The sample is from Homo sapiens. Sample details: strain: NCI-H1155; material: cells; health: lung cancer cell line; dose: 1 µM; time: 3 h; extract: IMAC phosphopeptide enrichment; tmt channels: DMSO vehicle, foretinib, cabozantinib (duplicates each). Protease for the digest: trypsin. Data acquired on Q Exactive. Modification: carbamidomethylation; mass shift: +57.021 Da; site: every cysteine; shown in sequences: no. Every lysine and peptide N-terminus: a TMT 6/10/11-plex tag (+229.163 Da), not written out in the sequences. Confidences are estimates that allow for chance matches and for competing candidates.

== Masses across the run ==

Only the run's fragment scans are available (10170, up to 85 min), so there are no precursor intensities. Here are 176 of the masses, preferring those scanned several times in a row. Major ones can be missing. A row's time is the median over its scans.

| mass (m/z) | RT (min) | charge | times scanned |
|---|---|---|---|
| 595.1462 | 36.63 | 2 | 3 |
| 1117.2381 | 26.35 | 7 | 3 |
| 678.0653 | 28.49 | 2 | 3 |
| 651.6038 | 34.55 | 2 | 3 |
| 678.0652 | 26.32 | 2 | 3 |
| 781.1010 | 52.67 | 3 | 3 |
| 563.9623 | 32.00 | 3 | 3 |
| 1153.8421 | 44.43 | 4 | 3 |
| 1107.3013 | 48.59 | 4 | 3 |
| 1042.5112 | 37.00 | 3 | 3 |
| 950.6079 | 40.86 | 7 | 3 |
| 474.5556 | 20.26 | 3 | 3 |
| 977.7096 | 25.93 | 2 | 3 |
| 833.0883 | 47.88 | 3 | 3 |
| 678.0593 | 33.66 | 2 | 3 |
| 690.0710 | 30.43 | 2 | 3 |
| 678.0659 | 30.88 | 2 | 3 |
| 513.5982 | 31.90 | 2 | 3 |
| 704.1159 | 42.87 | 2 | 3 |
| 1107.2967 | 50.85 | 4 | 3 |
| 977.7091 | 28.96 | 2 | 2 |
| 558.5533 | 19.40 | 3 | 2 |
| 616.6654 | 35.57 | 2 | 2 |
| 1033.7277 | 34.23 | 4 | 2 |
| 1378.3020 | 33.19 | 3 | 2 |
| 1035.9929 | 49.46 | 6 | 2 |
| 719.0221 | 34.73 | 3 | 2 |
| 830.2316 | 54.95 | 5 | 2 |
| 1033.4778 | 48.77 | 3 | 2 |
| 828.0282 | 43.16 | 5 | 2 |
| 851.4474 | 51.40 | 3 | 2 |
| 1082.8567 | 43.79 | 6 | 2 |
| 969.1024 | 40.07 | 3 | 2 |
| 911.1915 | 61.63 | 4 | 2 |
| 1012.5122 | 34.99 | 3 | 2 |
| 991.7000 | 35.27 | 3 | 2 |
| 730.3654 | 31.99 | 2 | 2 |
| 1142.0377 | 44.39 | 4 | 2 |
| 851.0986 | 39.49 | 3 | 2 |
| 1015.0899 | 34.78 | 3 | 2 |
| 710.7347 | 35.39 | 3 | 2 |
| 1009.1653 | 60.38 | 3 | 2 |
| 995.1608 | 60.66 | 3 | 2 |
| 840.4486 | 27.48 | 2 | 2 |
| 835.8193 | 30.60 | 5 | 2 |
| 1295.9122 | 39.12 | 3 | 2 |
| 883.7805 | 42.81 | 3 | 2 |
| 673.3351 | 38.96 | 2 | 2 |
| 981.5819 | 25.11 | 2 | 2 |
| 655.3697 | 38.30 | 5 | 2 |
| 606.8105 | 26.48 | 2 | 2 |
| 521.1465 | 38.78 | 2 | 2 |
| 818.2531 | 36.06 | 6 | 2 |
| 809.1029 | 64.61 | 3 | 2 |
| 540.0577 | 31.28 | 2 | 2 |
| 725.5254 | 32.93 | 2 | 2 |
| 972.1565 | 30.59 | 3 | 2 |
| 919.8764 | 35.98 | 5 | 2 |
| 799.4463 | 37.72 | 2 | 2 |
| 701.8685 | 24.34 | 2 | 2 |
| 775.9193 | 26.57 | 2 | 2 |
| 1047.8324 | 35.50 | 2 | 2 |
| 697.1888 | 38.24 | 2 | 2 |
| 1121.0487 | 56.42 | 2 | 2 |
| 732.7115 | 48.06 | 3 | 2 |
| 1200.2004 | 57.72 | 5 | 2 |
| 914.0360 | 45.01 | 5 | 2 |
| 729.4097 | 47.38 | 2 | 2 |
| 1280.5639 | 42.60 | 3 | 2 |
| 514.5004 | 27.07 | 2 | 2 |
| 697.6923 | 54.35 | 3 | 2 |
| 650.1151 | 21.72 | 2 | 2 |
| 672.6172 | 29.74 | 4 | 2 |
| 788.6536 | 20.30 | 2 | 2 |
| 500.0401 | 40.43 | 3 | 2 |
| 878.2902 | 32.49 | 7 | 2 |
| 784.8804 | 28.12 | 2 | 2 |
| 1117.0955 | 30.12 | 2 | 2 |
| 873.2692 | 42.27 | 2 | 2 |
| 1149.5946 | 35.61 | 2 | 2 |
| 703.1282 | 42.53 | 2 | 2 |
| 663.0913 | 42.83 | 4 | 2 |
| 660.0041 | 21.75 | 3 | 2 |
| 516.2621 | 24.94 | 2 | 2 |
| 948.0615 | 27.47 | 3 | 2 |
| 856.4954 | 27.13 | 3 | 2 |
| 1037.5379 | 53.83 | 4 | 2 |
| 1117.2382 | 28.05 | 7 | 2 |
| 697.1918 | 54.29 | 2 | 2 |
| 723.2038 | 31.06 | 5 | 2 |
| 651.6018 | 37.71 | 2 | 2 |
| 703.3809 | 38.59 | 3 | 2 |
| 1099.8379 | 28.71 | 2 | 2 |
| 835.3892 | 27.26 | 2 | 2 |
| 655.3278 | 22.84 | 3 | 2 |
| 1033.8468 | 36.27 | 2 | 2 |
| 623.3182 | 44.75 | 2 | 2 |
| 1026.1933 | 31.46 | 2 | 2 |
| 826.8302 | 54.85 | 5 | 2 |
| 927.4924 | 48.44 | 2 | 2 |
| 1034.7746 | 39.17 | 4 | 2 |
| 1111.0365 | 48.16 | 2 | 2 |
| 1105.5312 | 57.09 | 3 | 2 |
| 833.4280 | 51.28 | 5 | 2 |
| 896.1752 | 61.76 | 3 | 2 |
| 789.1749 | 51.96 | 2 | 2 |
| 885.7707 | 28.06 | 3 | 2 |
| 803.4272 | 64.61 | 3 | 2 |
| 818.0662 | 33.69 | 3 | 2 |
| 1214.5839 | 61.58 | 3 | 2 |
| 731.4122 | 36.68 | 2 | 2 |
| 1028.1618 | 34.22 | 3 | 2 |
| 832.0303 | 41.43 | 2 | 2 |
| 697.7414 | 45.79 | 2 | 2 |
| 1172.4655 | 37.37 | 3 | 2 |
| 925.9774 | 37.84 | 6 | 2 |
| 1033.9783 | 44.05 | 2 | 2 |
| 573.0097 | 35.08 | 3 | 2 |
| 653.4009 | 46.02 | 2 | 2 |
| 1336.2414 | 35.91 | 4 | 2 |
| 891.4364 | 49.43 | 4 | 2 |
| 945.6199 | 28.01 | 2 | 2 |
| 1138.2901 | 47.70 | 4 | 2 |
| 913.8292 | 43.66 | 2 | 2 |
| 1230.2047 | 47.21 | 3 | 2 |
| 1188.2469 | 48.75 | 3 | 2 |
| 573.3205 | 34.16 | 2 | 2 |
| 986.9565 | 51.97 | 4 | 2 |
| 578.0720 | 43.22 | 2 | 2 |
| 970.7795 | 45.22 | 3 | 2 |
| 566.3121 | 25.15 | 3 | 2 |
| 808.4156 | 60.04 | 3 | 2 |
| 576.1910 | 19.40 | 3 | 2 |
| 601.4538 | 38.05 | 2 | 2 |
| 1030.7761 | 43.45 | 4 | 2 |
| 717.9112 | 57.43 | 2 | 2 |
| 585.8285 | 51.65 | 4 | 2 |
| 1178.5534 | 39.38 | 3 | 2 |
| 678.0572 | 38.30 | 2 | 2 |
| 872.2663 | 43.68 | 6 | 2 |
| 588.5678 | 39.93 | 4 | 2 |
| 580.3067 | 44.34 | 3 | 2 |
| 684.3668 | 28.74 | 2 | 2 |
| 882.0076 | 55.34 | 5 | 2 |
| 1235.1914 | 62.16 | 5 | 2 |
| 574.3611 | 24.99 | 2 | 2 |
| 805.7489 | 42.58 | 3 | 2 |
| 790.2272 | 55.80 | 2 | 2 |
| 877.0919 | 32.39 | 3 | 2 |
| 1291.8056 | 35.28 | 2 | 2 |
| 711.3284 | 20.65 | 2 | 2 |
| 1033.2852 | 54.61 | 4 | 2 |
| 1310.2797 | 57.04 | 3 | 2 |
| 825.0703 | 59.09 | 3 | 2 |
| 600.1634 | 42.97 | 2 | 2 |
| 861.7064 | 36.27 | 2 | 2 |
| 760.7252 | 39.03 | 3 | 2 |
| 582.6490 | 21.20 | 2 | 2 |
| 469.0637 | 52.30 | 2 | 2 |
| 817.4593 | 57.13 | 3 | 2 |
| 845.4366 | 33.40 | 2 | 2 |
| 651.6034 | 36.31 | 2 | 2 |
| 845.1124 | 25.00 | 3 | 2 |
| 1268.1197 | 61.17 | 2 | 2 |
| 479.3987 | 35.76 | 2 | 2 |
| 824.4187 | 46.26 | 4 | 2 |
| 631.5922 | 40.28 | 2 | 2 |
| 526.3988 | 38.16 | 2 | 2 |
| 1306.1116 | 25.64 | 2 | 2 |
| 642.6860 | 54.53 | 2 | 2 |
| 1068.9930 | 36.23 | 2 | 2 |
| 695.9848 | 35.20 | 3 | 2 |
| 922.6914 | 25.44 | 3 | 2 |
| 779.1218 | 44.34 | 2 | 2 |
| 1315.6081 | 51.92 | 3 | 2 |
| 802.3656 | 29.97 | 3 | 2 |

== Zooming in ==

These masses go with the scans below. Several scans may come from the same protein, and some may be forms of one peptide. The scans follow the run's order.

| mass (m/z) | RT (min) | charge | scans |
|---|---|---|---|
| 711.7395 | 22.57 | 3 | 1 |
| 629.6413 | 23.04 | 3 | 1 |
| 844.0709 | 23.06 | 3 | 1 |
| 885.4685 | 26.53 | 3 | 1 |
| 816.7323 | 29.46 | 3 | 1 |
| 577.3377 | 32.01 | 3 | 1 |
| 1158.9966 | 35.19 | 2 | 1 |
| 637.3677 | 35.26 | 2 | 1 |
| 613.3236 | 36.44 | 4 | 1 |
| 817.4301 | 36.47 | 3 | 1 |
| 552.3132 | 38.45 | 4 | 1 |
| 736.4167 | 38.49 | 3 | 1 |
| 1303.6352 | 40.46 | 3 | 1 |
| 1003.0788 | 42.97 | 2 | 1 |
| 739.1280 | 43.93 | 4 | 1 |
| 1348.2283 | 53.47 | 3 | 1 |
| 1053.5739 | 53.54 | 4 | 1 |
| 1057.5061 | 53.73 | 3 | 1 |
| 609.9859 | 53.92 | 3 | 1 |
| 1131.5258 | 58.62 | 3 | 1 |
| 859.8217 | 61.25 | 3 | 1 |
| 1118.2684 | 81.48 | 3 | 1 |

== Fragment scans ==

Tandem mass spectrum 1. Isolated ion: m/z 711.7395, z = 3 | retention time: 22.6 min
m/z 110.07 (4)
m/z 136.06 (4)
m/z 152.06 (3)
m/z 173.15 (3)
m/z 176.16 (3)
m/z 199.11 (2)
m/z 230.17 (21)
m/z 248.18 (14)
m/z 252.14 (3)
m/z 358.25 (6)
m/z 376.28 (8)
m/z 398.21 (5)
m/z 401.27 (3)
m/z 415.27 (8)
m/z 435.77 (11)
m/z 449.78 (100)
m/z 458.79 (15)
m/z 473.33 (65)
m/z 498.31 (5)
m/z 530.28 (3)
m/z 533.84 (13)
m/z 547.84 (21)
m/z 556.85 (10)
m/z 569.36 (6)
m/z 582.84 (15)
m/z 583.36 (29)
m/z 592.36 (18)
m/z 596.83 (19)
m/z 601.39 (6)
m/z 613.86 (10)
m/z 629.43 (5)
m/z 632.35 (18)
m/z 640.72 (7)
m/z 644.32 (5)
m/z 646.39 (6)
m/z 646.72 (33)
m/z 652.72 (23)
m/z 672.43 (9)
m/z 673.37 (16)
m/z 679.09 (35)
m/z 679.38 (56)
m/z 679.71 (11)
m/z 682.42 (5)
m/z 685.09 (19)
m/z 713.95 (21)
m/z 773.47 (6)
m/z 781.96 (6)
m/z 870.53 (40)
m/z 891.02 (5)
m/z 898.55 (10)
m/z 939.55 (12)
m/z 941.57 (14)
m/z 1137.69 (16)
Sequences that fit:
* KQNS[+79.9663]PVAPTAQPK [0.99]
From: Coiled-coil and C2 domain-containing protein 1A (CC2D1A, Q6P1N0)
Matched peaks: {"199.11": "internal PT", "230.17": "intact tag", "358.25": "b(2)^2+", "376.28": "y(1)", "398.21": "internal PTAQ", "415.27": "b(3)^2+", "435.77": "y(6)^2+", "449.78": "b(4)-H3PO4^2+", "473.33": "y(2)", "498.31": "b(5)-H3PO4^2+", "547.84": "b(6)-H3PO4^2+", "583.36": "b(7)-H3PO4^2+", "596.83": "b(6)^2+", "601.39": "y(3)", "632.35": "b(7)^2+", "672.43": "y(4)", "679.09": "parent-H3PO4^3+", "682.42": "b(9)-H3PO4^2+", "773.47": "y(5)", "781.96": "b(11)-H3PO4^2+", "870.53": "y(6)", "898.55": "b(4)-H3PO4", "941.57": "y(7)", "1137.69": "y(9)"}

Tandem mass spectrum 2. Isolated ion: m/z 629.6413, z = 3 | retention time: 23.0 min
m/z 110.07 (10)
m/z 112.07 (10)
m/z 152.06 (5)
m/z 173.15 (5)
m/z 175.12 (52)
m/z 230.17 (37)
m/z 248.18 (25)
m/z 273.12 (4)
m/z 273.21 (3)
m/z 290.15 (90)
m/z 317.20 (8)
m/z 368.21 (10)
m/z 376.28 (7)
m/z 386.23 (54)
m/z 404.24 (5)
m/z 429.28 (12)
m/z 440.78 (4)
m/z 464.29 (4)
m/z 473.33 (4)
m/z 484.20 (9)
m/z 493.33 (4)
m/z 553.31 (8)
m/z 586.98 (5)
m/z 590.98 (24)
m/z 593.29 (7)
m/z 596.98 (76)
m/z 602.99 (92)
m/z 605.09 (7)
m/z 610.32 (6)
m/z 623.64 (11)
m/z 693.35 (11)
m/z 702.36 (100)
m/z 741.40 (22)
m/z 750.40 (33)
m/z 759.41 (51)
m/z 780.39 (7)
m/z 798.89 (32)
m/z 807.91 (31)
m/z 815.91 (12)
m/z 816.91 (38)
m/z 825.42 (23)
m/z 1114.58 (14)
Sequences that fit:
* SS[+79.9663]PSKCPSLDDR [0.95]
From: Breast cancer type 1 susceptibility protein (BRCA1, P38398)
Matched peaks: {"175.12": "y(1)", "230.17": "intact tag", "273.12": "y(2)-NH3", "290.15": "y(2)", "317.20": "b(1)", "386.23": "b(2)-H3PO4", "464.29": "b(5)-H3PO4^2+", "484.20": "b(2)", "593.29": "b(6)^2+", "596.98": "parent-H3PO4^3+", "610.32": "y(8)^2+", "623.64": "parent-H2O^3+", "693.35": "y(10)-H2O^2+", "702.36": "y(10)^2+", "750.40": "b(10)-H3PO4^2+", "807.91": "b(11)-H3PO4^2+"}

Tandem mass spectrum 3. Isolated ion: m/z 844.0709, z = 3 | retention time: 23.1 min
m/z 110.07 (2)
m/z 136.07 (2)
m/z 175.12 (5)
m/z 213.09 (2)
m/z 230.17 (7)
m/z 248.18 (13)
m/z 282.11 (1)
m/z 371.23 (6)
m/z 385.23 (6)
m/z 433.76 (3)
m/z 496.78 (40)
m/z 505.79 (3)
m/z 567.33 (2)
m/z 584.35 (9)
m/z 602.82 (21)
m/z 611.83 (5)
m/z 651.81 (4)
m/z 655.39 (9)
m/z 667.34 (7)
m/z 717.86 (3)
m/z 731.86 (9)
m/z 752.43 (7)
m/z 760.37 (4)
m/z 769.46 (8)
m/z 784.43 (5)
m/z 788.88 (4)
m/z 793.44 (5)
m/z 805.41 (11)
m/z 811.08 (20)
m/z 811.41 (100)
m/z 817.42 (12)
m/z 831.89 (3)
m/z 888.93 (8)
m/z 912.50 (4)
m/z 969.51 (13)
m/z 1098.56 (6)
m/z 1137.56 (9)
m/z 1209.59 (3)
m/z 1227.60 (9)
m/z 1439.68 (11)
Sequences that fit:
* QRSPAPGS[+79.9663]PDEEGGAEAPAAGIR as its M+1 isotope [0.98]
From: Synemin (SYNM, O15061)
Matched peaks: {"175.12": "y(1)", "213.09": "internal PD", "230.17": "intact tag", "385.23": "b(5)^2+", "433.76": "b(6)^2+", "496.78": "b(8)-H3PO4^2+", "567.33": "y(6)-NH3", "584.35": "y(6)", "602.82": "b(10)-H3PO4^2+", "651.81": "b(10)^2+", "655.39": "y(7)", "667.34": "b(11)-H3PO4^2+", "731.86": "b(12)-H3PO4^2+", "752.43": "b(5)-NH3", "760.37": "b(13)-H3PO4^2+", "769.46": "b(5)", "784.43": "y(8)", "788.88": "b(14)-H3PO4^2+", "811.08": "parent-H3PO4^3+", "811.41": "parent-H3PO4^3+ iso1", "831.89": "y(18)-H3PO4^2+", "888.93": "b(16)-H3PO4^2+", "912.50": "y(10)", "969.51": "y(11)", "1098.56": "y(12)", "1209.59": "y(13)-H2O", "1227.60": "y(13)", "1439.68": "y(15)"}

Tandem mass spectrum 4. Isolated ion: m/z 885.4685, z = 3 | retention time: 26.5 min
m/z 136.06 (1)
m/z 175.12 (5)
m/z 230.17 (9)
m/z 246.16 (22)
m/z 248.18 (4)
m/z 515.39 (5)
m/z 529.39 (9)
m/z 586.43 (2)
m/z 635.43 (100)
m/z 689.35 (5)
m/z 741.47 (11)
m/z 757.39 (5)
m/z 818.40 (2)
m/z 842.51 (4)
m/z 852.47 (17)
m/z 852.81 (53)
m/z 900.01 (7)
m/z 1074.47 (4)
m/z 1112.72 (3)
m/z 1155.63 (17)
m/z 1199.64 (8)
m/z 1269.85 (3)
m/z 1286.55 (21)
Sequences that fit:
* KKIPDPDSDDVS[+79.9663]EVDAR as its M+1 isotope [0.90]
From: SWI/SNF-related matrix-associated actin-dependent regulator of chromatin subfamily A member 4 (SMARCA4, P51532)
Matched peaks: {"175.12": "y(1)", "230.17": "intact tag", "246.16": "y(2)", "529.39": "b(3)^2+", "635.43": "b(5)^2+", "741.47": "b(7)^2+", "757.39": "y(7)-H3PO4", "842.51": "b(9)^2+", "852.47": "parent-H3PO4^3+", "852.81": "parent-H3PO4^3+ iso1", "900.01": "b(10)^2+", "1074.47": "y(10)-H3PO4", "1155.63": "b(15)-H3PO4^2+", "1269.85": "b(5)", "1286.55": "y(12)-H3PO4"}

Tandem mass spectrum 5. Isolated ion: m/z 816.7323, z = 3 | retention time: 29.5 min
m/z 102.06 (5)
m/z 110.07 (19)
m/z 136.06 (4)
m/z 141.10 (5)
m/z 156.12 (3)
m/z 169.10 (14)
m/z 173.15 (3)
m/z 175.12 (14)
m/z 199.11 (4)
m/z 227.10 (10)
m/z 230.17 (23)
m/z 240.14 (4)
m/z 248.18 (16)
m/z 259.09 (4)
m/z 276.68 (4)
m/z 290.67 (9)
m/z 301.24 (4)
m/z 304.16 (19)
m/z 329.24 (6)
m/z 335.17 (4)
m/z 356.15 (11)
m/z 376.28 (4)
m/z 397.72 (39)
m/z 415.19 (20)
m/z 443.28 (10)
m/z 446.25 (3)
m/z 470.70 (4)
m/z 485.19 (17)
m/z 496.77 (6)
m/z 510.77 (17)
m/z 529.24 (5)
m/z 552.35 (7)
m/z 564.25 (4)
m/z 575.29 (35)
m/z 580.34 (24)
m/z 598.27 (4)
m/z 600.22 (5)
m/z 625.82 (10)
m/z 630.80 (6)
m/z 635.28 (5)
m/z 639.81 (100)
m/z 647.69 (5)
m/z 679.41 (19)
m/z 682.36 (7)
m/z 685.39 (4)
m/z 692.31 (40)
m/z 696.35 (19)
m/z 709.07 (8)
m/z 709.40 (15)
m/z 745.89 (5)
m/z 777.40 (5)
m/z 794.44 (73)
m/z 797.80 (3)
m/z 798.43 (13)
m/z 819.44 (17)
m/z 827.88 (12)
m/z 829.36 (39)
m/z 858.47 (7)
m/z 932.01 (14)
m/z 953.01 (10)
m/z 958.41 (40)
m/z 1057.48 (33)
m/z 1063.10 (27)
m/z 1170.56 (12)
Sequences that fit:
* VNHVDPEEEIVEHGAMEER [0.99]
From: Sperm-associated antigen 5 (SPAG5, Q96R06)
Matched peaks: {"102.06": "imm(E)", "110.07": "imm(H)", "175.12": "y(1)", "199.11": "internal PE-CO", "227.10": "internal PE", "230.17": "intact tag", "259.09": "internal EE", "290.67": "b(3)^2+", "301.24": "a(1)", "304.16": "y(2)", "329.24": "b(1)", "356.15": "internal PEE", "397.72": "b(5)^2+", "415.19": "y(7)^2+", "443.28": "b(2)", "446.25": "b(6)^2+", "470.70": "y(8)-H2O^2+", "485.19": "internal PEEE", "510.77": "b(7)^2+", "529.24": "y(9)^2+", "552.35": "a(3)", "564.25": "y(4)", "575.29": "b(8)^2+", "580.34": "b(3)", "598.27": "internal PEEEI", "635.28": "y(5)", "639.81": "b(9)^2+", "679.41": "b(4)", "692.31": "y(6)", "696.35": "b(10)^2+", "745.89": "b(11)^2+", "794.44": "b(5)", "827.88": "y(14)^2+", "829.36": "y(7)", "958.41": "y(8)", "1057.48": "y(9)", "1170.56": "y(10)"}

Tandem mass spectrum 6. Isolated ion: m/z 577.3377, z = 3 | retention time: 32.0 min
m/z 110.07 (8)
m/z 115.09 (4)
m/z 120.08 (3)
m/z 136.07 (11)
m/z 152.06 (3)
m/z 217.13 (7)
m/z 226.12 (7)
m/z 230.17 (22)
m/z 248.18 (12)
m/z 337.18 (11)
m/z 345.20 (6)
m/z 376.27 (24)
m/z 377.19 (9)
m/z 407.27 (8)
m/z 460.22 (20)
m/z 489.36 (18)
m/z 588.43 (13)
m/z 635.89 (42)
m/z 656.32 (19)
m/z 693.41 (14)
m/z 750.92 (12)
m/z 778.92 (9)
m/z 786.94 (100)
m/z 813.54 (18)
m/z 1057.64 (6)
Sequences that fit:
* DDGRPFPQVIK [0.99]
From: Fructose-bisphosphate aldolase A (ALDOA, P04075)
Matched peaks: {"120.08": "imm(F)", "226.12": "internal PQ", "230.17": "intact tag", "337.18": "b(4)^2+", "345.20": "b(1)", "376.27": "y(1)", "377.19": "b(5)-NH3^2+", "407.27": "y(5)^2+", "460.22": "b(2)", "489.36": "y(2)", "588.43": "y(3)", "635.89": "y(9)^2+", "656.32": "b(4)-NH3", "693.41": "y(10)^2+", "813.54": "y(5)"}

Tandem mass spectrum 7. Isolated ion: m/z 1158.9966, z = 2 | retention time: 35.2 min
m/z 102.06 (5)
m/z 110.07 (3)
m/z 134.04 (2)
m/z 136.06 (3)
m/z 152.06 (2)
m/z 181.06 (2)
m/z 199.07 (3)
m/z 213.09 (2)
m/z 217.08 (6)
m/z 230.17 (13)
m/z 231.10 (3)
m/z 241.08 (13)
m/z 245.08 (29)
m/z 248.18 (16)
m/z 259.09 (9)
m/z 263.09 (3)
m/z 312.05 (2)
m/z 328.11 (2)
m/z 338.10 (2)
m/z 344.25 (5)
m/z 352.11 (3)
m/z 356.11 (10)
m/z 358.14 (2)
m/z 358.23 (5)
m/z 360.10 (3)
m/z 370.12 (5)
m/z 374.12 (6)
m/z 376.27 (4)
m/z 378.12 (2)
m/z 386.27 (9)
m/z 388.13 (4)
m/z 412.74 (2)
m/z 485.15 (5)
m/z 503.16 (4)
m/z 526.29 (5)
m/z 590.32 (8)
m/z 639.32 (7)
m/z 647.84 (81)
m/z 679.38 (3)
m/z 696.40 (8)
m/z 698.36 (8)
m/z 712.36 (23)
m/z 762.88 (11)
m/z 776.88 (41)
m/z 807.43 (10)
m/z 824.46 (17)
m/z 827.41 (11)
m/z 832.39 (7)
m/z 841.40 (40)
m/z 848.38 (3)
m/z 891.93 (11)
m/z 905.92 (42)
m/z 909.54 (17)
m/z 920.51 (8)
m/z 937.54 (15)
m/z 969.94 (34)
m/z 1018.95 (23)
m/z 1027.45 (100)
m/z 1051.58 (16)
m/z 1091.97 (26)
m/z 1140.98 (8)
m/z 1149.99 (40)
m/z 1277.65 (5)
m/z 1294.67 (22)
Sequences that fit:
* RYFQINQDEEEEEDED [0.99]
From: Large ribosomal subunit protein eL22 (RPL22, P35268)
Matched peaks: {"102.06": "imm(E)", "134.04": "y(1)", "230.17": "intact tag", "231.10": "internal EE-CO", "241.08": "internal EE-H2O", "245.08": "y(2)-H2O", "259.09": "internal EE", "263.09": "y(2)", "356.11": "internal DEE-H2O", "358.14": "internal NQD", "360.10": "y(3)-H2O", "370.12": "internal EEE-H2O", "374.12": "internal DEE", "378.12": "y(3)", "386.27": "b(1)", "388.13": "internal EEE", "503.16": "internal DEEE", "639.32": "b(8)-NH3^2+", "647.84": "b(8)^2+", "679.38": "b(3)-NH3", "696.40": "b(3)", "712.36": "b(9)^2+", "776.88": "b(10)^2+", "807.43": "b(4)-NH3", "824.46": "b(4)", "832.39": "b(11)-H2O^2+", "841.40": "b(11)^2+", "905.92": "b(12)^2+", "909.54": "a(5)", "920.51": "b(5)-NH3", "937.54": "b(5)", "1018.95": "b(14)-H2O^2+", "1051.58": "b(6)", "1149.99": "parent-H2O^2+", "1277.65": "b(8)-NH3", "1294.67": "b(8)"}

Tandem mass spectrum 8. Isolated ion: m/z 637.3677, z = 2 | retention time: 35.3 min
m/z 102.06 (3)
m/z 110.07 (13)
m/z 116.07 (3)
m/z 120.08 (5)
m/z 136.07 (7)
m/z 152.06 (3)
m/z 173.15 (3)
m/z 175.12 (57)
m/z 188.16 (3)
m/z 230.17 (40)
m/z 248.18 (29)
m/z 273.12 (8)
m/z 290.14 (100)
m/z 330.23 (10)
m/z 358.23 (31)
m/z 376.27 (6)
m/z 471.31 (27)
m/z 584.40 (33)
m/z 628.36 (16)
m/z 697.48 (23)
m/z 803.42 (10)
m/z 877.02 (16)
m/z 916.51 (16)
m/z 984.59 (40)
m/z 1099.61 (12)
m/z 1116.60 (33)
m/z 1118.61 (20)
Sequences that fit:
* QLLLTADDR [0.99]
From: Fructose-bisphosphate aldolase A (ALDOA, P04075)
Matched peaks: {"175.12": "y(1)", "230.17": "intact tag", "273.12": "y(2)-NH3", "290.14": "y(2)", "330.23": "a(1)", "358.23": "b(1)", "471.31": "b(2)", "584.40": "b(3)", "628.36": "parent-H2O^2+", "697.48": "b(4)", "803.42": "y(7)", "916.51": "y(8)", "984.59": "b(7)", "1099.61": "b(8)"}

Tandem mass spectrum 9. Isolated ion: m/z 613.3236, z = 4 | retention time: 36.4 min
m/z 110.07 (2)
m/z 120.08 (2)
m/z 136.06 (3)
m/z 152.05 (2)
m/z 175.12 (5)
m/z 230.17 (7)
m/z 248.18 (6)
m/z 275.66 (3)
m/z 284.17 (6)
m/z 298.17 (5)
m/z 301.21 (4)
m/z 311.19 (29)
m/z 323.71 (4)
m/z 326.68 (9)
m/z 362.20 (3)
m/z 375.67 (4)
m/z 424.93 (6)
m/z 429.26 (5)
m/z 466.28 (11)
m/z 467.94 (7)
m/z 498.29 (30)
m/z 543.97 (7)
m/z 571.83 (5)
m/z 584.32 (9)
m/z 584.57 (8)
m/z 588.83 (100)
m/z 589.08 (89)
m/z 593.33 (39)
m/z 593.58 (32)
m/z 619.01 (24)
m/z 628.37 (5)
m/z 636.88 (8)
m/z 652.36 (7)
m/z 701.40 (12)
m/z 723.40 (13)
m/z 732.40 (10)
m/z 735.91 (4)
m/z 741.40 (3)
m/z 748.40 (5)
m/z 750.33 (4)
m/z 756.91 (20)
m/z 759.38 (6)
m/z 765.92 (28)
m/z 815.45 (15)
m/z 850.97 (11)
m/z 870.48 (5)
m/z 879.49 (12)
Sequences that fit:
* AQS[+79.9663]PGAVEEILDRENKR [0.99]
From: BET1-like protein (BET1L, Q9NYM9)
Matched peaks: {"175.12": "y(1)", "230.17": "intact tag", "301.21": "b(1)", "311.19": "y(5)^3+", "323.71": "y(3)^2+", "424.93": "y(8)^3+", "429.26": "b(2)", "466.28": "y(5)^2+", "467.94": "y(9)^3+", "498.29": "b(3)-H3PO4", "543.97": "y(11)^3+", "571.83": "y(7)-NH3^2+", "588.83": "parent-H3PO4^4+", "589.08": "parent-H3PO4^4+ iso1", "619.01": "y(14)^3+", "628.37": "y(8)-NH3^2+", "636.88": "y(8)^2+", "652.36": "b(5)-H3PO4", "701.40": "y(9)^2+", "723.40": "b(6)-H3PO4", "750.33": "b(5)", "756.91": "y(10)-H2O^2+", "765.92": "y(10)^2+", "815.45": "y(11)^2+", "850.97": "y(12)^2+", "870.48": "y(13)-H2O^2+", "879.49": "y(13)^2+"}

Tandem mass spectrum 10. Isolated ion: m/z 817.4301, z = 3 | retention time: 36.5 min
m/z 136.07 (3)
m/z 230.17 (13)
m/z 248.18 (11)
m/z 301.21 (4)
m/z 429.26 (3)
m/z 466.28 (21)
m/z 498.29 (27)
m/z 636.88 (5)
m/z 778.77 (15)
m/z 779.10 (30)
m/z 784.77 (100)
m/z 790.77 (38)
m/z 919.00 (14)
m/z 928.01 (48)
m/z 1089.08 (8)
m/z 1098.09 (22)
The same neutral mass as scan 9, at another charge and at about the same time. Shared peaks include scan 9's b(1), b(2), y(5)^2+ and y(8)^2+.
Sequences that fit:
* AQS[+79.9663]PGAVEEILDRENKR [0.90]
From: BET1-like protein (BET1L, Q9NYM9)
Matched peaks: {"230.17": "intact tag", "301.21": "b(1)", "429.26": "b(2)", "466.28": "y(5)^2+", "498.29": "b(3)-H3PO4", "636.88": "y(8)^2+", "784.77": "parent-H3PO4^3+", "919.00": "y(14)-H2O^2+", "928.01": "y(14)^2+"}

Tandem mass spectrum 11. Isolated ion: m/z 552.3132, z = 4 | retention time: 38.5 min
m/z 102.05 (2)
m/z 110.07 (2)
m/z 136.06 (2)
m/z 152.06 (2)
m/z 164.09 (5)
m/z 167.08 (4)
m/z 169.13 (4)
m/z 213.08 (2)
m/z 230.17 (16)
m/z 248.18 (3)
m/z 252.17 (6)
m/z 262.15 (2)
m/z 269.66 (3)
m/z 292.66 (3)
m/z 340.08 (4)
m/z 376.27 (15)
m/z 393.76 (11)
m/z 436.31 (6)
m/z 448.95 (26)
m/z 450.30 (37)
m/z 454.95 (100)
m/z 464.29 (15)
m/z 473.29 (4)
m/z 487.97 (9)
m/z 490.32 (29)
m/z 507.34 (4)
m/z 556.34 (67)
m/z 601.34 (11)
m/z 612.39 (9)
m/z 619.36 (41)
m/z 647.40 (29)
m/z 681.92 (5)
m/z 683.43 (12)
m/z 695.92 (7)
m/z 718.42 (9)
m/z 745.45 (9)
Sequences that fit:
* AQKLPDLS[+79.9663]PVENK [0.99]
From: Protein PRRC2C (PRRC2C, Q9Y520)
Matched peaks: {"102.05": "imm(E)", "213.08": "internal PD", "230.17": "intact tag", "376.27": "y(1)", "393.76": "b(3)^2+", "450.30": "b(4)^2+", "473.29": "y(2)-NH3", "490.32": "y(2)", "556.34": "b(6)^2+", "601.34": "y(3)-H2O", "619.36": "y(3)", "647.40": "b(8)-H3PO4^2+", "683.43": "internal KLPD", "695.92": "b(9)-H3PO4^2+", "718.42": "y(4)", "745.45": "b(10)-H3PO4^2+"}

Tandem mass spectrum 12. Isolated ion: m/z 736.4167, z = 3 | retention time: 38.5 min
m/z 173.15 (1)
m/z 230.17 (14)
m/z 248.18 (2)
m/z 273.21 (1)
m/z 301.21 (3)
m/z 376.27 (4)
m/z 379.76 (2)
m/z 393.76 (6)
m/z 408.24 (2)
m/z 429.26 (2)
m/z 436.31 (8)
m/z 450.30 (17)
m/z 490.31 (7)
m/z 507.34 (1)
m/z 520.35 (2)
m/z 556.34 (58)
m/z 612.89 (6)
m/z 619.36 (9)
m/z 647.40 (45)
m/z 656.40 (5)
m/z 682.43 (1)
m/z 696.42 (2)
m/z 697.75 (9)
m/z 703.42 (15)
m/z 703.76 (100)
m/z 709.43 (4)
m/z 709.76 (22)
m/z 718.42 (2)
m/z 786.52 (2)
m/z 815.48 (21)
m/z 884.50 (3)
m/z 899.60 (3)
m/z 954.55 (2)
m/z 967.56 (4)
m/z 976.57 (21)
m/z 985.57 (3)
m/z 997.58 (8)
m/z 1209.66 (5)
Sequences that fit:
* AQKLPDLS[+79.9663]PVENK as its M+1 isotope [0.99]
From: Protein PRRC2C (PRRC2C, Q9Y520)
Matched peaks: {"230.17": "intact tag", "273.21": "a(1)", "301.21": "b(1)", "376.27": "y(1)", "393.76": "b(3)^2+", "408.24": "y(5)^2+", "429.26": "b(2)", "450.30": "b(4)^2+", "490.31": "y(2)", "556.34": "b(6)^2+", "612.89": "b(7)^2+", "619.36": "y(3)", "647.40": "b(8)-H3PO4^2+", "703.42": "parent-H3PO4^3+", "703.76": "parent-H3PO4^3+ iso1", "718.42": "y(4)", "786.52": "b(3)", "815.48": "y(5)", "884.50": "y(6)-H3PO4", "899.60": "b(4)", "997.58": "y(7)-H3PO4", "1209.66": "y(9)-H3PO4"}

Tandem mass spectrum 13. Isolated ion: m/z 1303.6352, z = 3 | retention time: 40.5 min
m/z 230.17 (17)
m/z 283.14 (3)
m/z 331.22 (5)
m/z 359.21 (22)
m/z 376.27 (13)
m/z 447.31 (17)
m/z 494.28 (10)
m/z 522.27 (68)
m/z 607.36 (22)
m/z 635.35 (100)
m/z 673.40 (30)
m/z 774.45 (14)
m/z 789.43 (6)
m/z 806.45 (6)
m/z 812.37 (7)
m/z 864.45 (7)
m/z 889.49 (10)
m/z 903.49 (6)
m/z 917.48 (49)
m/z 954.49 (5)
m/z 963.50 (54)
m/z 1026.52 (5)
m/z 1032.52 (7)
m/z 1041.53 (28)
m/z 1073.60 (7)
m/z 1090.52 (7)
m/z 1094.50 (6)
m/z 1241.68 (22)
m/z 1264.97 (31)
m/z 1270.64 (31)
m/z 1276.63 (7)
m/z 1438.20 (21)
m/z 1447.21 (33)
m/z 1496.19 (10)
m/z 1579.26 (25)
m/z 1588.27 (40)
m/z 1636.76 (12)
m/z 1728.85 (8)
Sequences that fit:
* EYIPGQPPLSQSSDSS[+79.9663]PTRNSEPAGLETPEAK as its M+1 isotope [0.85]
From: Bifunctional glutamate/proline--tRNA ligase (EPRS1, P07814)
Matched peaks: {"230.17": "intact tag", "283.14": "internal PGQ", "331.22": "a(1)", "359.21": "b(1)", "376.27": "y(1)", "447.31": "y(2)", "494.28": "a(2)", "522.27": "b(2)", "607.36": "a(3)", "635.35": "b(3)", "673.40": "y(4)", "774.45": "y(5)", "789.43": "b(5)", "864.45": "y(14)^2+", "889.49": "a(6)", "903.49": "y(6)", "917.48": "b(6)", "954.49": "y(16)-H2O^2+", "963.50": "y(16)^2+", "1041.53": "y(18)-H3PO4^2+", "1073.60": "y(8)", "1090.52": "y(18)^2+", "1241.68": "y(10)", "1270.64": "parent-H3PO4^3+", "1447.21": "y(26)-H3PO4^2+", "1496.19": "y(26)^2+", "1588.27": "y(29)-H3PO4^2+", "1728.85": "b(14)"}

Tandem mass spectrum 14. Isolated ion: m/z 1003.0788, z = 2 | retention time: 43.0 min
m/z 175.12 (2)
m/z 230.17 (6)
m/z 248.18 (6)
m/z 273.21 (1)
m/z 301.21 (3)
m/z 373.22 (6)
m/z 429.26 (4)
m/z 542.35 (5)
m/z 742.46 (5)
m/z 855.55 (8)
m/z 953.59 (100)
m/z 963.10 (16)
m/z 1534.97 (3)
Sequences that fit:
* AAGISLIVPGKS[+79.9663]PTR [0.99]
From: Rap1 GTPase-activating protein 1 (RAP1GAP, P47736)
Matched peaks: {"175.12": "y(1)", "230.17": "intact tag", "273.21": "a(1)", "301.21": "b(1)", "373.22": "y(3)", "429.26": "b(3)", "542.35": "b(4)", "742.46": "b(6)", "855.55": "b(7)", "1534.97": "b(12)-H3PO4"}

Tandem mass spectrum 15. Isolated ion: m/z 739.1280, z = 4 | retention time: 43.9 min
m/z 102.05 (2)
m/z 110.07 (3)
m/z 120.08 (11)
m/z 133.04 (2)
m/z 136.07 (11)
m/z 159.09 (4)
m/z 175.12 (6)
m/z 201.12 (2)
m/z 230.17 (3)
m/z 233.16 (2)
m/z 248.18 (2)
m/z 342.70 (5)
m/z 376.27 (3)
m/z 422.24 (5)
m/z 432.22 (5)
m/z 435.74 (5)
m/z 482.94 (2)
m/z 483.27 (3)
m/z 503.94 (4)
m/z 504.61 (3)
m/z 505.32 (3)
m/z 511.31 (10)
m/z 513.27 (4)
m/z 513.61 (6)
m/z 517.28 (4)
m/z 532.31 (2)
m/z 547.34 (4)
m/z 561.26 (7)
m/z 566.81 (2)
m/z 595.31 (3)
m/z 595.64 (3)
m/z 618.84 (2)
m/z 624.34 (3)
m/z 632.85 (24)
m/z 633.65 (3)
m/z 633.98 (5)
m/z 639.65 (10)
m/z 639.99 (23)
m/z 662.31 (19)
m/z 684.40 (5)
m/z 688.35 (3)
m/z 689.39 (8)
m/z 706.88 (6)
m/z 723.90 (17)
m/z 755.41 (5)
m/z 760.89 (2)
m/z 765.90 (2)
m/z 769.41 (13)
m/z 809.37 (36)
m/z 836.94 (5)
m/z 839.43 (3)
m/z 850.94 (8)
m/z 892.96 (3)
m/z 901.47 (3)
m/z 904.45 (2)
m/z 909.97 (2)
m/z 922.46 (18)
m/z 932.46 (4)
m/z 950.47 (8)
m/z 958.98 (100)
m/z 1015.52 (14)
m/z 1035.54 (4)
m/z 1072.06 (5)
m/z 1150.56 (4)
Sequences that fit:
* KRYDQDLCYTDILFTEQER as its M+2 isotope [0.99]
From: 116 kDa U5 small nuclear ribonucleoprotein component (EFTUD2, Q15029)
Matched peaks: {"102.05": "imm(E)", "120.08": "imm(F)", "133.04": "imm(C(cam))", "175.12": "y(1)", "230.17": "intact tag", "422.24": "b(6)^3+", "432.22": "y(3)", "511.31": "b(4)^2+", "513.27": "b(8)^3+", "513.61": "b(8)^3+ iso1", "561.26": "y(4)", "624.34": "b(6)-NH3^2+", "632.85": "b(6)^2+", "639.65": "b(11)^3+", "639.99": "b(11)^3+ iso1", "662.31": "y(5)", "689.39": "b(7)^2+", "760.89": "b(8)-NH3^2+", "769.41": "b(8)^2+", "809.37": "y(6)", "850.94": "b(9)^2+", "901.47": "b(10)^2+", "904.45": "y(7)-H2O", "922.46": "y(7)", "950.47": "b(11)-NH3^2+", "958.98": "b(11)^2+", "1015.52": "b(12)^2+", "1035.54": "y(8)", "1072.06": "b(13)^2+", "1150.56": "y(9)"}

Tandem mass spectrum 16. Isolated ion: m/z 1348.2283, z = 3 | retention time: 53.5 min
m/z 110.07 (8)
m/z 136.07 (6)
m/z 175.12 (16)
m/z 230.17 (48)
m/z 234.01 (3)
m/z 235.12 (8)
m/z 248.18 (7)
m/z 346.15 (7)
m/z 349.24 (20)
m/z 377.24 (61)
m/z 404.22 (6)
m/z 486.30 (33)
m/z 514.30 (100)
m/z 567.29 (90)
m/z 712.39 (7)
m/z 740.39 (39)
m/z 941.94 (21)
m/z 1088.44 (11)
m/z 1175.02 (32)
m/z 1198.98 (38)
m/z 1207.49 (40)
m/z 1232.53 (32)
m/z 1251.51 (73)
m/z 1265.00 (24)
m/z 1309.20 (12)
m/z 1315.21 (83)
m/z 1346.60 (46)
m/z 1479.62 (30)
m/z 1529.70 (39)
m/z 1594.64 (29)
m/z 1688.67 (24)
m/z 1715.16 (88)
Sequences that fit:
* FHPEPYGLEDDQRS[+79.9663]MGYDDLDYGMMSDYGTAR as its M+2 isotope [0.90]
From: Catenin delta-1 (CTNND1, O60716)
Matched peaks: {"110.07": "imm(H)", "175.12": "y(1)", "230.17": "intact tag", "235.12": "internal HP", "349.24": "a(1)", "377.24": "b(1)", "404.22": "y(4)", "486.30": "a(2)", "514.30": "b(2)", "567.29": "y(5)", "740.39": "b(4)", "941.94": "b(14)-H3PO4^2+", "1088.44": "y(10)", "1175.02": "b(18)-H3PO4^2+", "1207.49": "y(21)-H3PO4^2+", "1232.53": "b(19)-H3PO4^2+", "1251.51": "y(11)", "1265.00": "y(22)-H3PO4^2+", "1346.60": "b(21)-H3PO4^2+", "1479.62": "y(13)", "1529.70": "b(11)", "1594.64": "y(14)"}

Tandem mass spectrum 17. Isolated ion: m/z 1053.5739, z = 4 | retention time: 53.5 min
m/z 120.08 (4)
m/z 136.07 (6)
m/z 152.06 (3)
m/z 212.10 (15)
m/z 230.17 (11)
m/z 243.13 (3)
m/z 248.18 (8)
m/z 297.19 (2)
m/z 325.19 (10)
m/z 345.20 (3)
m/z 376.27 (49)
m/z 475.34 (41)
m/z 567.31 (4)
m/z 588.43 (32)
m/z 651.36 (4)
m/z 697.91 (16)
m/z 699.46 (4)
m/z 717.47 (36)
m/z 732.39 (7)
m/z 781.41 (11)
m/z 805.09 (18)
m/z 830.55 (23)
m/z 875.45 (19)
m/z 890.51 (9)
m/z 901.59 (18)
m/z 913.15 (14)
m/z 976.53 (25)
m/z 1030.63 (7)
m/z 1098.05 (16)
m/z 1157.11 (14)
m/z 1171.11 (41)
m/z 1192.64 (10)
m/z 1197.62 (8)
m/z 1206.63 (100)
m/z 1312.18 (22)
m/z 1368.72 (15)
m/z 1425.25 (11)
Sequences that fit:
* DKYGKDATNVGDEGGFAPNILENSEALELVK as its M+1 isotope [0.80]
* DKYGKDATNVGDEGGFAPN[+0.9840]ILENSEALELVK [0.10]
* DKYGKDATNVGDEGGFAPNILEN[+0.9840]SEALELVK [0.05]
Either deamidation, or the instrument picked a heavier isotope.
From: Gamma-enolase (ENO2, P09104)
Matched peaks for the leading candidate: {"120.08": "imm(F)", "212.10": "internal PN", "230.17": "intact tag", "243.13": "internal LE", "325.19": "internal PNI", "345.20": "b(1)", "376.27": "y(1)", "475.34": "y(2)", "567.31": "internal PNILE", "588.43": "y(3)", "651.36": "b(12)^3+", "697.91": "b(6)^2+", "699.46": "y(4)-H2O", "717.47": "y(4)", "732.39": "b(15)^3+", "781.41": "b(16)^3+", "805.09": "b(17)^3+", "830.55": "y(5)", "875.45": "b(19)^3+", "890.51": "b(10)^2+", "901.59": "y(6)", "913.15": "b(20)^3+", "976.53": "b(12)^2+", "1030.63": "y(7)"}

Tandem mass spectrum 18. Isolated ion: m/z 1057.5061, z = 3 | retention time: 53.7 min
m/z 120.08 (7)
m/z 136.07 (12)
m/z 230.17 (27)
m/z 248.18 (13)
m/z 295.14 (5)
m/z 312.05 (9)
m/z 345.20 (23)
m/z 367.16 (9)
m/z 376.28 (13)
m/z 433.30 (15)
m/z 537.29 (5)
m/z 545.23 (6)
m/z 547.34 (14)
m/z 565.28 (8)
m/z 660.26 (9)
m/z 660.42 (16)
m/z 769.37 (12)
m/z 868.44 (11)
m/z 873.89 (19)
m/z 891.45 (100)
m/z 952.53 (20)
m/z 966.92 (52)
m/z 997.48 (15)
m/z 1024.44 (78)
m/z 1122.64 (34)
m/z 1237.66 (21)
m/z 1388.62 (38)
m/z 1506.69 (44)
Sequences that fit:
* N[+0.9840]GYGFVEFEDSRDADDAVYELNGK as its M+1 isotope [0.90]
From: Serine/arginine-rich splicing factor 6 (SRSF6, Q13247)
Matched peaks: {"120.08": "imm(F)", "230.17": "intact tag", "345.20": "b(1)", "376.28": "y(1)", "433.30": "y(2)", "537.29": "a(3)", "547.34": "y(3)", "565.28": "b(3)", "660.42": "y(4)", "769.37": "b(5)", "868.44": "b(6)", "873.89": "b(13)^2+", "891.45": "y(14)^2+", "952.53": "y(6)", "966.92": "b(15)^2+", "997.48": "b(7)", "1024.44": "b(16)^2+", "1122.64": "y(8)", "1237.66": "y(9)", "1388.62": "b(10)"}

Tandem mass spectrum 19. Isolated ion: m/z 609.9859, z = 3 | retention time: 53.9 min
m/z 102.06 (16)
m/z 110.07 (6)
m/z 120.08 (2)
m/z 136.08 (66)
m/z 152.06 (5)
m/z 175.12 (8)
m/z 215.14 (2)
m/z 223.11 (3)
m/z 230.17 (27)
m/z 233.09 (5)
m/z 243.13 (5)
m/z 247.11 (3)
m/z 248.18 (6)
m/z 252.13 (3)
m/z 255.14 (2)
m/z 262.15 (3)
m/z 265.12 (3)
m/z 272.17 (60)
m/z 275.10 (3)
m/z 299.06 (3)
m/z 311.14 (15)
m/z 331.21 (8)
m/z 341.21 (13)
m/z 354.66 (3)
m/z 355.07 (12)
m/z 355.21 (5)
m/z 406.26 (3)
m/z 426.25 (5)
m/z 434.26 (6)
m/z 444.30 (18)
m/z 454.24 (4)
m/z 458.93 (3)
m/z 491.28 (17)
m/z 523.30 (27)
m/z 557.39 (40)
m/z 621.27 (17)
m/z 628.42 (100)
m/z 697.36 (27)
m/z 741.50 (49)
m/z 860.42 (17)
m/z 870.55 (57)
Sequences that fit:
* TILALEYSSPAT[+79.9663]PR [0.99]
From: XK-related protein 7 (XKR7, Q5GH72)
Matched peaks: {"102.06": "imm(E)", "136.08": "imm(Y)", "175.12": "y(1)", "215.14": "internal LE-CO", "230.17": "intact tag", "243.13": "internal LE", "255.14": "y(2)-NH3", "262.15": "y(5)-H3PO4^2+", "272.17": "y(2)", "311.14": "y(5)^2+", "331.21": "b(1)", "354.66": "y(6)^2+", "355.21": "y(3)-H3PO4", "426.25": "y(4)-H3PO4", "444.30": "b(2)", "523.30": "y(5)-H3PO4", "557.39": "b(3)", "621.27": "y(5)", "628.42": "b(4)", "697.36": "y(7)-H3PO4", "741.50": "b(5)", "860.42": "y(8)-H3PO4", "870.55": "b(6)"}

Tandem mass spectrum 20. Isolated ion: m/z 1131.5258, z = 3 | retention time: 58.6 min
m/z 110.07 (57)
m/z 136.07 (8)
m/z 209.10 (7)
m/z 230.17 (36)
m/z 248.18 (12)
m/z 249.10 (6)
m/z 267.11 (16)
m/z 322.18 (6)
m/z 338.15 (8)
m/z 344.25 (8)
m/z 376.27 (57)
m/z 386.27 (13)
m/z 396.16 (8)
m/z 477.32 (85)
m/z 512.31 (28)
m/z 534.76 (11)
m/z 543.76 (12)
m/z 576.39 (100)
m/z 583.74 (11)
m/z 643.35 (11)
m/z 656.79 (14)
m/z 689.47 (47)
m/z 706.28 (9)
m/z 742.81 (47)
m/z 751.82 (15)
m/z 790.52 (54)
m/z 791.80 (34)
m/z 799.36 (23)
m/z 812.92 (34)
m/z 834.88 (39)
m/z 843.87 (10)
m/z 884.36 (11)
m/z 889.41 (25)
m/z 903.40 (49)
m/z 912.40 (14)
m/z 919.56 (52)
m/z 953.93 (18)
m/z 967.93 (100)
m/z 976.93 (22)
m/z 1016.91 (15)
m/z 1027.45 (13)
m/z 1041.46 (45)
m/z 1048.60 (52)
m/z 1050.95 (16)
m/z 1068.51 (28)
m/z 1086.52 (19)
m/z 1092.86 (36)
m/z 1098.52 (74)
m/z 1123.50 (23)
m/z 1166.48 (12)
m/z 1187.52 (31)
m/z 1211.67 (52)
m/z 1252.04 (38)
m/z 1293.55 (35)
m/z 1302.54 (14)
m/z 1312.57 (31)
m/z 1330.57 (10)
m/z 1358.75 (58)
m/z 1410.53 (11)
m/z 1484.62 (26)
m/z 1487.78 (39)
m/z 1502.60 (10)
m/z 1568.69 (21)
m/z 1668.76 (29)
Sequences that fit:
* RGS[+79.9663]MFYDEDGDLAHEFYEETIVTK as its M+2 isotope [0.99]
From: Tumor suppressor candidate 2 (TUSC2, O75896)
Matched peaks: {"110.07": "imm(H)", "136.07": "imm(Y)", "209.10": "internal AH", "230.17": "intact tag", "249.10": "internal HE-H2O", "267.11": "internal HE", "322.18": "b(4)-H3PO4^2+", "338.15": "internal AHE", "376.27": "y(1)", "386.27": "b(1)", "477.32": "y(2)", "512.31": "b(3)-H3PO4", "534.76": "b(7)-H3PO4^2+", "576.39": "y(3)", "583.74": "b(7)^2+", "643.35": "b(4)-H3PO4", "656.79": "b(9)-H3PO4^2+", "689.47": "y(4)", "742.81": "b(11)-H3PO4^2+", "790.52": "y(5)", "791.80": "b(11)^2+", "799.36": "b(12)-H3PO4^2+", "812.92": "y(11)^2+", "834.88": "b(13)-H3PO4^2+", "903.40": "b(14)-H3PO4^2+", "919.56": "y(6)", "967.93": "b(15)-H3PO4^2+", "1016.91": "b(15)^2+", "1041.46": "b(16)-H3PO4^2+", "1048.60": "y(7)", "1068.51": "b(7)-H3PO4", "1166.48": "b(7)", "1187.52": "b(18)-H3PO4^2+", "1211.67": "y(8)", "1252.04": "b(19)-H3PO4^2+", "1312.57": "b(9)-H3PO4", "1358.75": "y(9)", "1484.62": "b(11)-H3PO4", "1487.78": "y(10)", "1668.76": "b(13)-H3PO4"}

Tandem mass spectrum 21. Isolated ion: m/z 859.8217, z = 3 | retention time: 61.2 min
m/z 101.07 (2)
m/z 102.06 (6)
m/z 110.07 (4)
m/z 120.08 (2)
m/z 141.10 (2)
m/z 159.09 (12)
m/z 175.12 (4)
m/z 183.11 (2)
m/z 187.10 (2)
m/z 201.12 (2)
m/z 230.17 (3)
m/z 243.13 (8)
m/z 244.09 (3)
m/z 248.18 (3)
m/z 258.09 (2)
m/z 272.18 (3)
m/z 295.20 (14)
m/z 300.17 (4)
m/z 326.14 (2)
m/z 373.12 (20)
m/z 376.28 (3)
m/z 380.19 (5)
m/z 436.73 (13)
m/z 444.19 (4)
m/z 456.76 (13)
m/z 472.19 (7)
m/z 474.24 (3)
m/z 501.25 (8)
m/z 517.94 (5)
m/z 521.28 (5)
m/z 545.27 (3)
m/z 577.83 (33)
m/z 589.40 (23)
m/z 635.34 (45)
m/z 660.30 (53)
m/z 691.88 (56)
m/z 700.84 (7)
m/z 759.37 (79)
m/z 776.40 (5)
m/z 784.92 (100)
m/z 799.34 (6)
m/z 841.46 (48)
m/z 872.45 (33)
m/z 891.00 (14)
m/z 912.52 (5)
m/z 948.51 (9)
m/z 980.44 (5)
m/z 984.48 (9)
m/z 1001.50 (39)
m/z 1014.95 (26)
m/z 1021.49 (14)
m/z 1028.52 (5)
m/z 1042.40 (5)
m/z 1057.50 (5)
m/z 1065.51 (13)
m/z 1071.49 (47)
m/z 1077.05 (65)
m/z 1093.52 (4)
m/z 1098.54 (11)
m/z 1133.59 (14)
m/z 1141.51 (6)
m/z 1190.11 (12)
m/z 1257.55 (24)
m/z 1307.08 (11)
Sequences that fit: unknown

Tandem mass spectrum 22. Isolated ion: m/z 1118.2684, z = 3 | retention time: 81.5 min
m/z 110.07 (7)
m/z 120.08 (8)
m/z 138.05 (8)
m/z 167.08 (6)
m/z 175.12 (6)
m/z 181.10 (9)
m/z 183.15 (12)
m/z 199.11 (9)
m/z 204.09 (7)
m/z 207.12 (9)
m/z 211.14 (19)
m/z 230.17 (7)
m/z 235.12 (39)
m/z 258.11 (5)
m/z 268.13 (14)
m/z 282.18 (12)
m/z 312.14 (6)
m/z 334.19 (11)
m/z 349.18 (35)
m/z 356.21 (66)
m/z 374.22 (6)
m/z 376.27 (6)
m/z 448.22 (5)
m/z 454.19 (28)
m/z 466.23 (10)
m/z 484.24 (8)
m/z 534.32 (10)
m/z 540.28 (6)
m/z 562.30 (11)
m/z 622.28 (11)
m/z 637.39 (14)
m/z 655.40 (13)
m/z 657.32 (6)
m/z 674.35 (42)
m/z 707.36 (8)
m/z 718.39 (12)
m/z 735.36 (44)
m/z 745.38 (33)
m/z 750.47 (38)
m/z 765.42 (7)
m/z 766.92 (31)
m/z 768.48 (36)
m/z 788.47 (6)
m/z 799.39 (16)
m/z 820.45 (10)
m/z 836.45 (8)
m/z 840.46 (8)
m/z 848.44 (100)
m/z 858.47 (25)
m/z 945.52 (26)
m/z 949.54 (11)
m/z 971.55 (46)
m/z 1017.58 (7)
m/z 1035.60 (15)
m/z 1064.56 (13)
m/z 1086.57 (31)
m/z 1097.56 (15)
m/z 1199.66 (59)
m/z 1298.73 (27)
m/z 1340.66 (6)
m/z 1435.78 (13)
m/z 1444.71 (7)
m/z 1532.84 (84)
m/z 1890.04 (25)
Sequences that fit:
* GS[+79.9663]PALLPSTPTMPLFPHVLDLLAPLDSSR as its M+1 isotope [0.99]
From: Zinc finger CCCH domain-containing protein 7B (ZC3H7B, Q9UGR2)
Matched peaks: {"110.07": "imm(H)", "120.08": "imm(F)", "175.12": "y(1)", "181.10": "internal TP-H2O", "183.15": "internal LP-CO", "199.11": "internal TP", "207.12": "internal PH-CO", "211.14": "internal LP", "230.17": "intact tag", "235.12": "internal PH", "334.19": "internal PHV", "349.18": "y(3)", "356.21": "b(2)-H3PO4", "454.19": "b(2)", "484.24": "internal PSTPT", "540.28": "internal PTMPL", "562.30": "internal PHVLD", "622.28": "b(4)", "637.39": "b(5)-H3PO4", "657.32": "y(6)-NH3", "674.35": "y(6)", "707.36": "a(5)", "718.39": "y(13)^2+", "735.36": "b(5)", "745.38": "y(7)", "750.47": "b(6)-H3PO4", "766.92": "y(14)^2+", "820.45": "a(6)", "840.46": "y(15)^2+", "848.44": "b(6)", "858.47": "y(8)", "945.52": "y(17)^2+", "971.55": "y(9)", "1035.60": "b(9)-H3PO4", "1086.57": "y(10)", "1199.66": "y(11)", "1298.73": "y(12)", "1435.78": "y(13)", "1444.71": "b(12)-H2O", "1532.84": "y(14)", "1890.04": "y(17)"}

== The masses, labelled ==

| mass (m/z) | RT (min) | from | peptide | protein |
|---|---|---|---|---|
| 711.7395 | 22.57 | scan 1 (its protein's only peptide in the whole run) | KQNS[+79.9663]PVAPTAQPK | CC2D1A (rests on one peptide) |
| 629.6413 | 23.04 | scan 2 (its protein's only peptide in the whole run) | SS[+79.9663]PSKCPSLDDR | BRCA1 (rests on one peptide) |
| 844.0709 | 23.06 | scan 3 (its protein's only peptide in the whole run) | QRSPAPGS[+79.9663]PDEEGGAEAPAAGIR as its M+1 isotope | SYNM (rests on one peptide) |
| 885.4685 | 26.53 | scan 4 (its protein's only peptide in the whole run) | KKIPDPDSDDVS[+79.9663]EVDAR as its M+1 isotope | SMARCA4 (rests on one peptide) |
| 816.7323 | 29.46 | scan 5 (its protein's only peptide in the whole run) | VNHVDPEEEIVEHGAMEER | SPAG5 (rests on one peptide) |
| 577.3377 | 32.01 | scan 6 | DDGRPFPQVIK | ALDOA |
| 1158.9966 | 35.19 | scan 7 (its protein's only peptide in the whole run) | RYFQINQDEEEEEDED | RPL22 (rests on one peptide) |
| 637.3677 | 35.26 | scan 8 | QLLLTADDR | ALDOA |
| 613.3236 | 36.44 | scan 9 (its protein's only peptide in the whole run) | AQS[+79.9663]PGAVEEILDRENKR | BET1L (rests on one peptide) |
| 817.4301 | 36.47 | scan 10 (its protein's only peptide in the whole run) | AQS[+79.9663]PGAVEEILDRENKR | BET1L (rests on one peptide) |
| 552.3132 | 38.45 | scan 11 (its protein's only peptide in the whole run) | AQKLPDLS[+79.9663]PVENK | PRRC2C (rests on one peptide) |
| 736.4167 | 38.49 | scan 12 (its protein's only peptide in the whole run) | AQKLPDLS[+79.9663]PVENK as its M+1 isotope | PRRC2C (rests on one peptide) |
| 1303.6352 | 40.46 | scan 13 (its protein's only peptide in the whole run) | EYIPGQPPLSQSSDSS[+79.9663]PTRNSEPAGLETPEAK as its M+1 isotope | EPRS1 (rests on one peptide) |
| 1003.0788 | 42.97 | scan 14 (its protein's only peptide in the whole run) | AAGISLIVPGKS[+79.9663]PTR | RAP1GAP (rests on one peptide) |
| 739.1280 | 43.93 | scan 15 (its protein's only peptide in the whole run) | KRYDQDLCYTDILFTEQER as its M+2 isotope | EFTUD2 (rests on one peptide) |
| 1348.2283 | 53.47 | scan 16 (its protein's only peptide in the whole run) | FHPEPYGLEDDQRS[+79.9663]MGYDDLDYGMMSDYGTAR as its M+2 isotope | CTNND1 (rests on one peptide) |
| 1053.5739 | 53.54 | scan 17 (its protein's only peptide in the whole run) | DKYGKDATNVGDEGGFAPNILENSEALELVK as its M+1 isotope (uncertain) | ENO2 (rests on one peptide) |
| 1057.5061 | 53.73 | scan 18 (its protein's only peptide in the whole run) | N[+0.9840]GYGFVEFEDSRDADDAVYELNGK as its M+1 isotope | SRSF6 (rests on one peptide) |
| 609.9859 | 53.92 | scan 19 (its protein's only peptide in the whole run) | TILALEYSSPAT[+79.9663]PR | XKR7 (rests on one peptide) |
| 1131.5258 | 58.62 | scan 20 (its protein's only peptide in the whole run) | RGS[+79.9663]MFYDEDGDLAHEFYEETIVTK as its M+2 isotope | TUSC2 (rests on one peptide) |
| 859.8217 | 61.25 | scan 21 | not assigned | - |
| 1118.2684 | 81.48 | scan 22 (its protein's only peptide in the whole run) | GS[+79.9663]PALLPSTPTMPLFPHVLDLLAPLDSSR as its M+1 isotope | ZC3H7B (rests on one peptide) |

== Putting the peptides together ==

- Scans 6 and 8: 2 peptides of Fructose-bisphosphate aldolase A (ALDOA, P04075). These scans cover residues 61-69 and 89-99 of its 364 residues.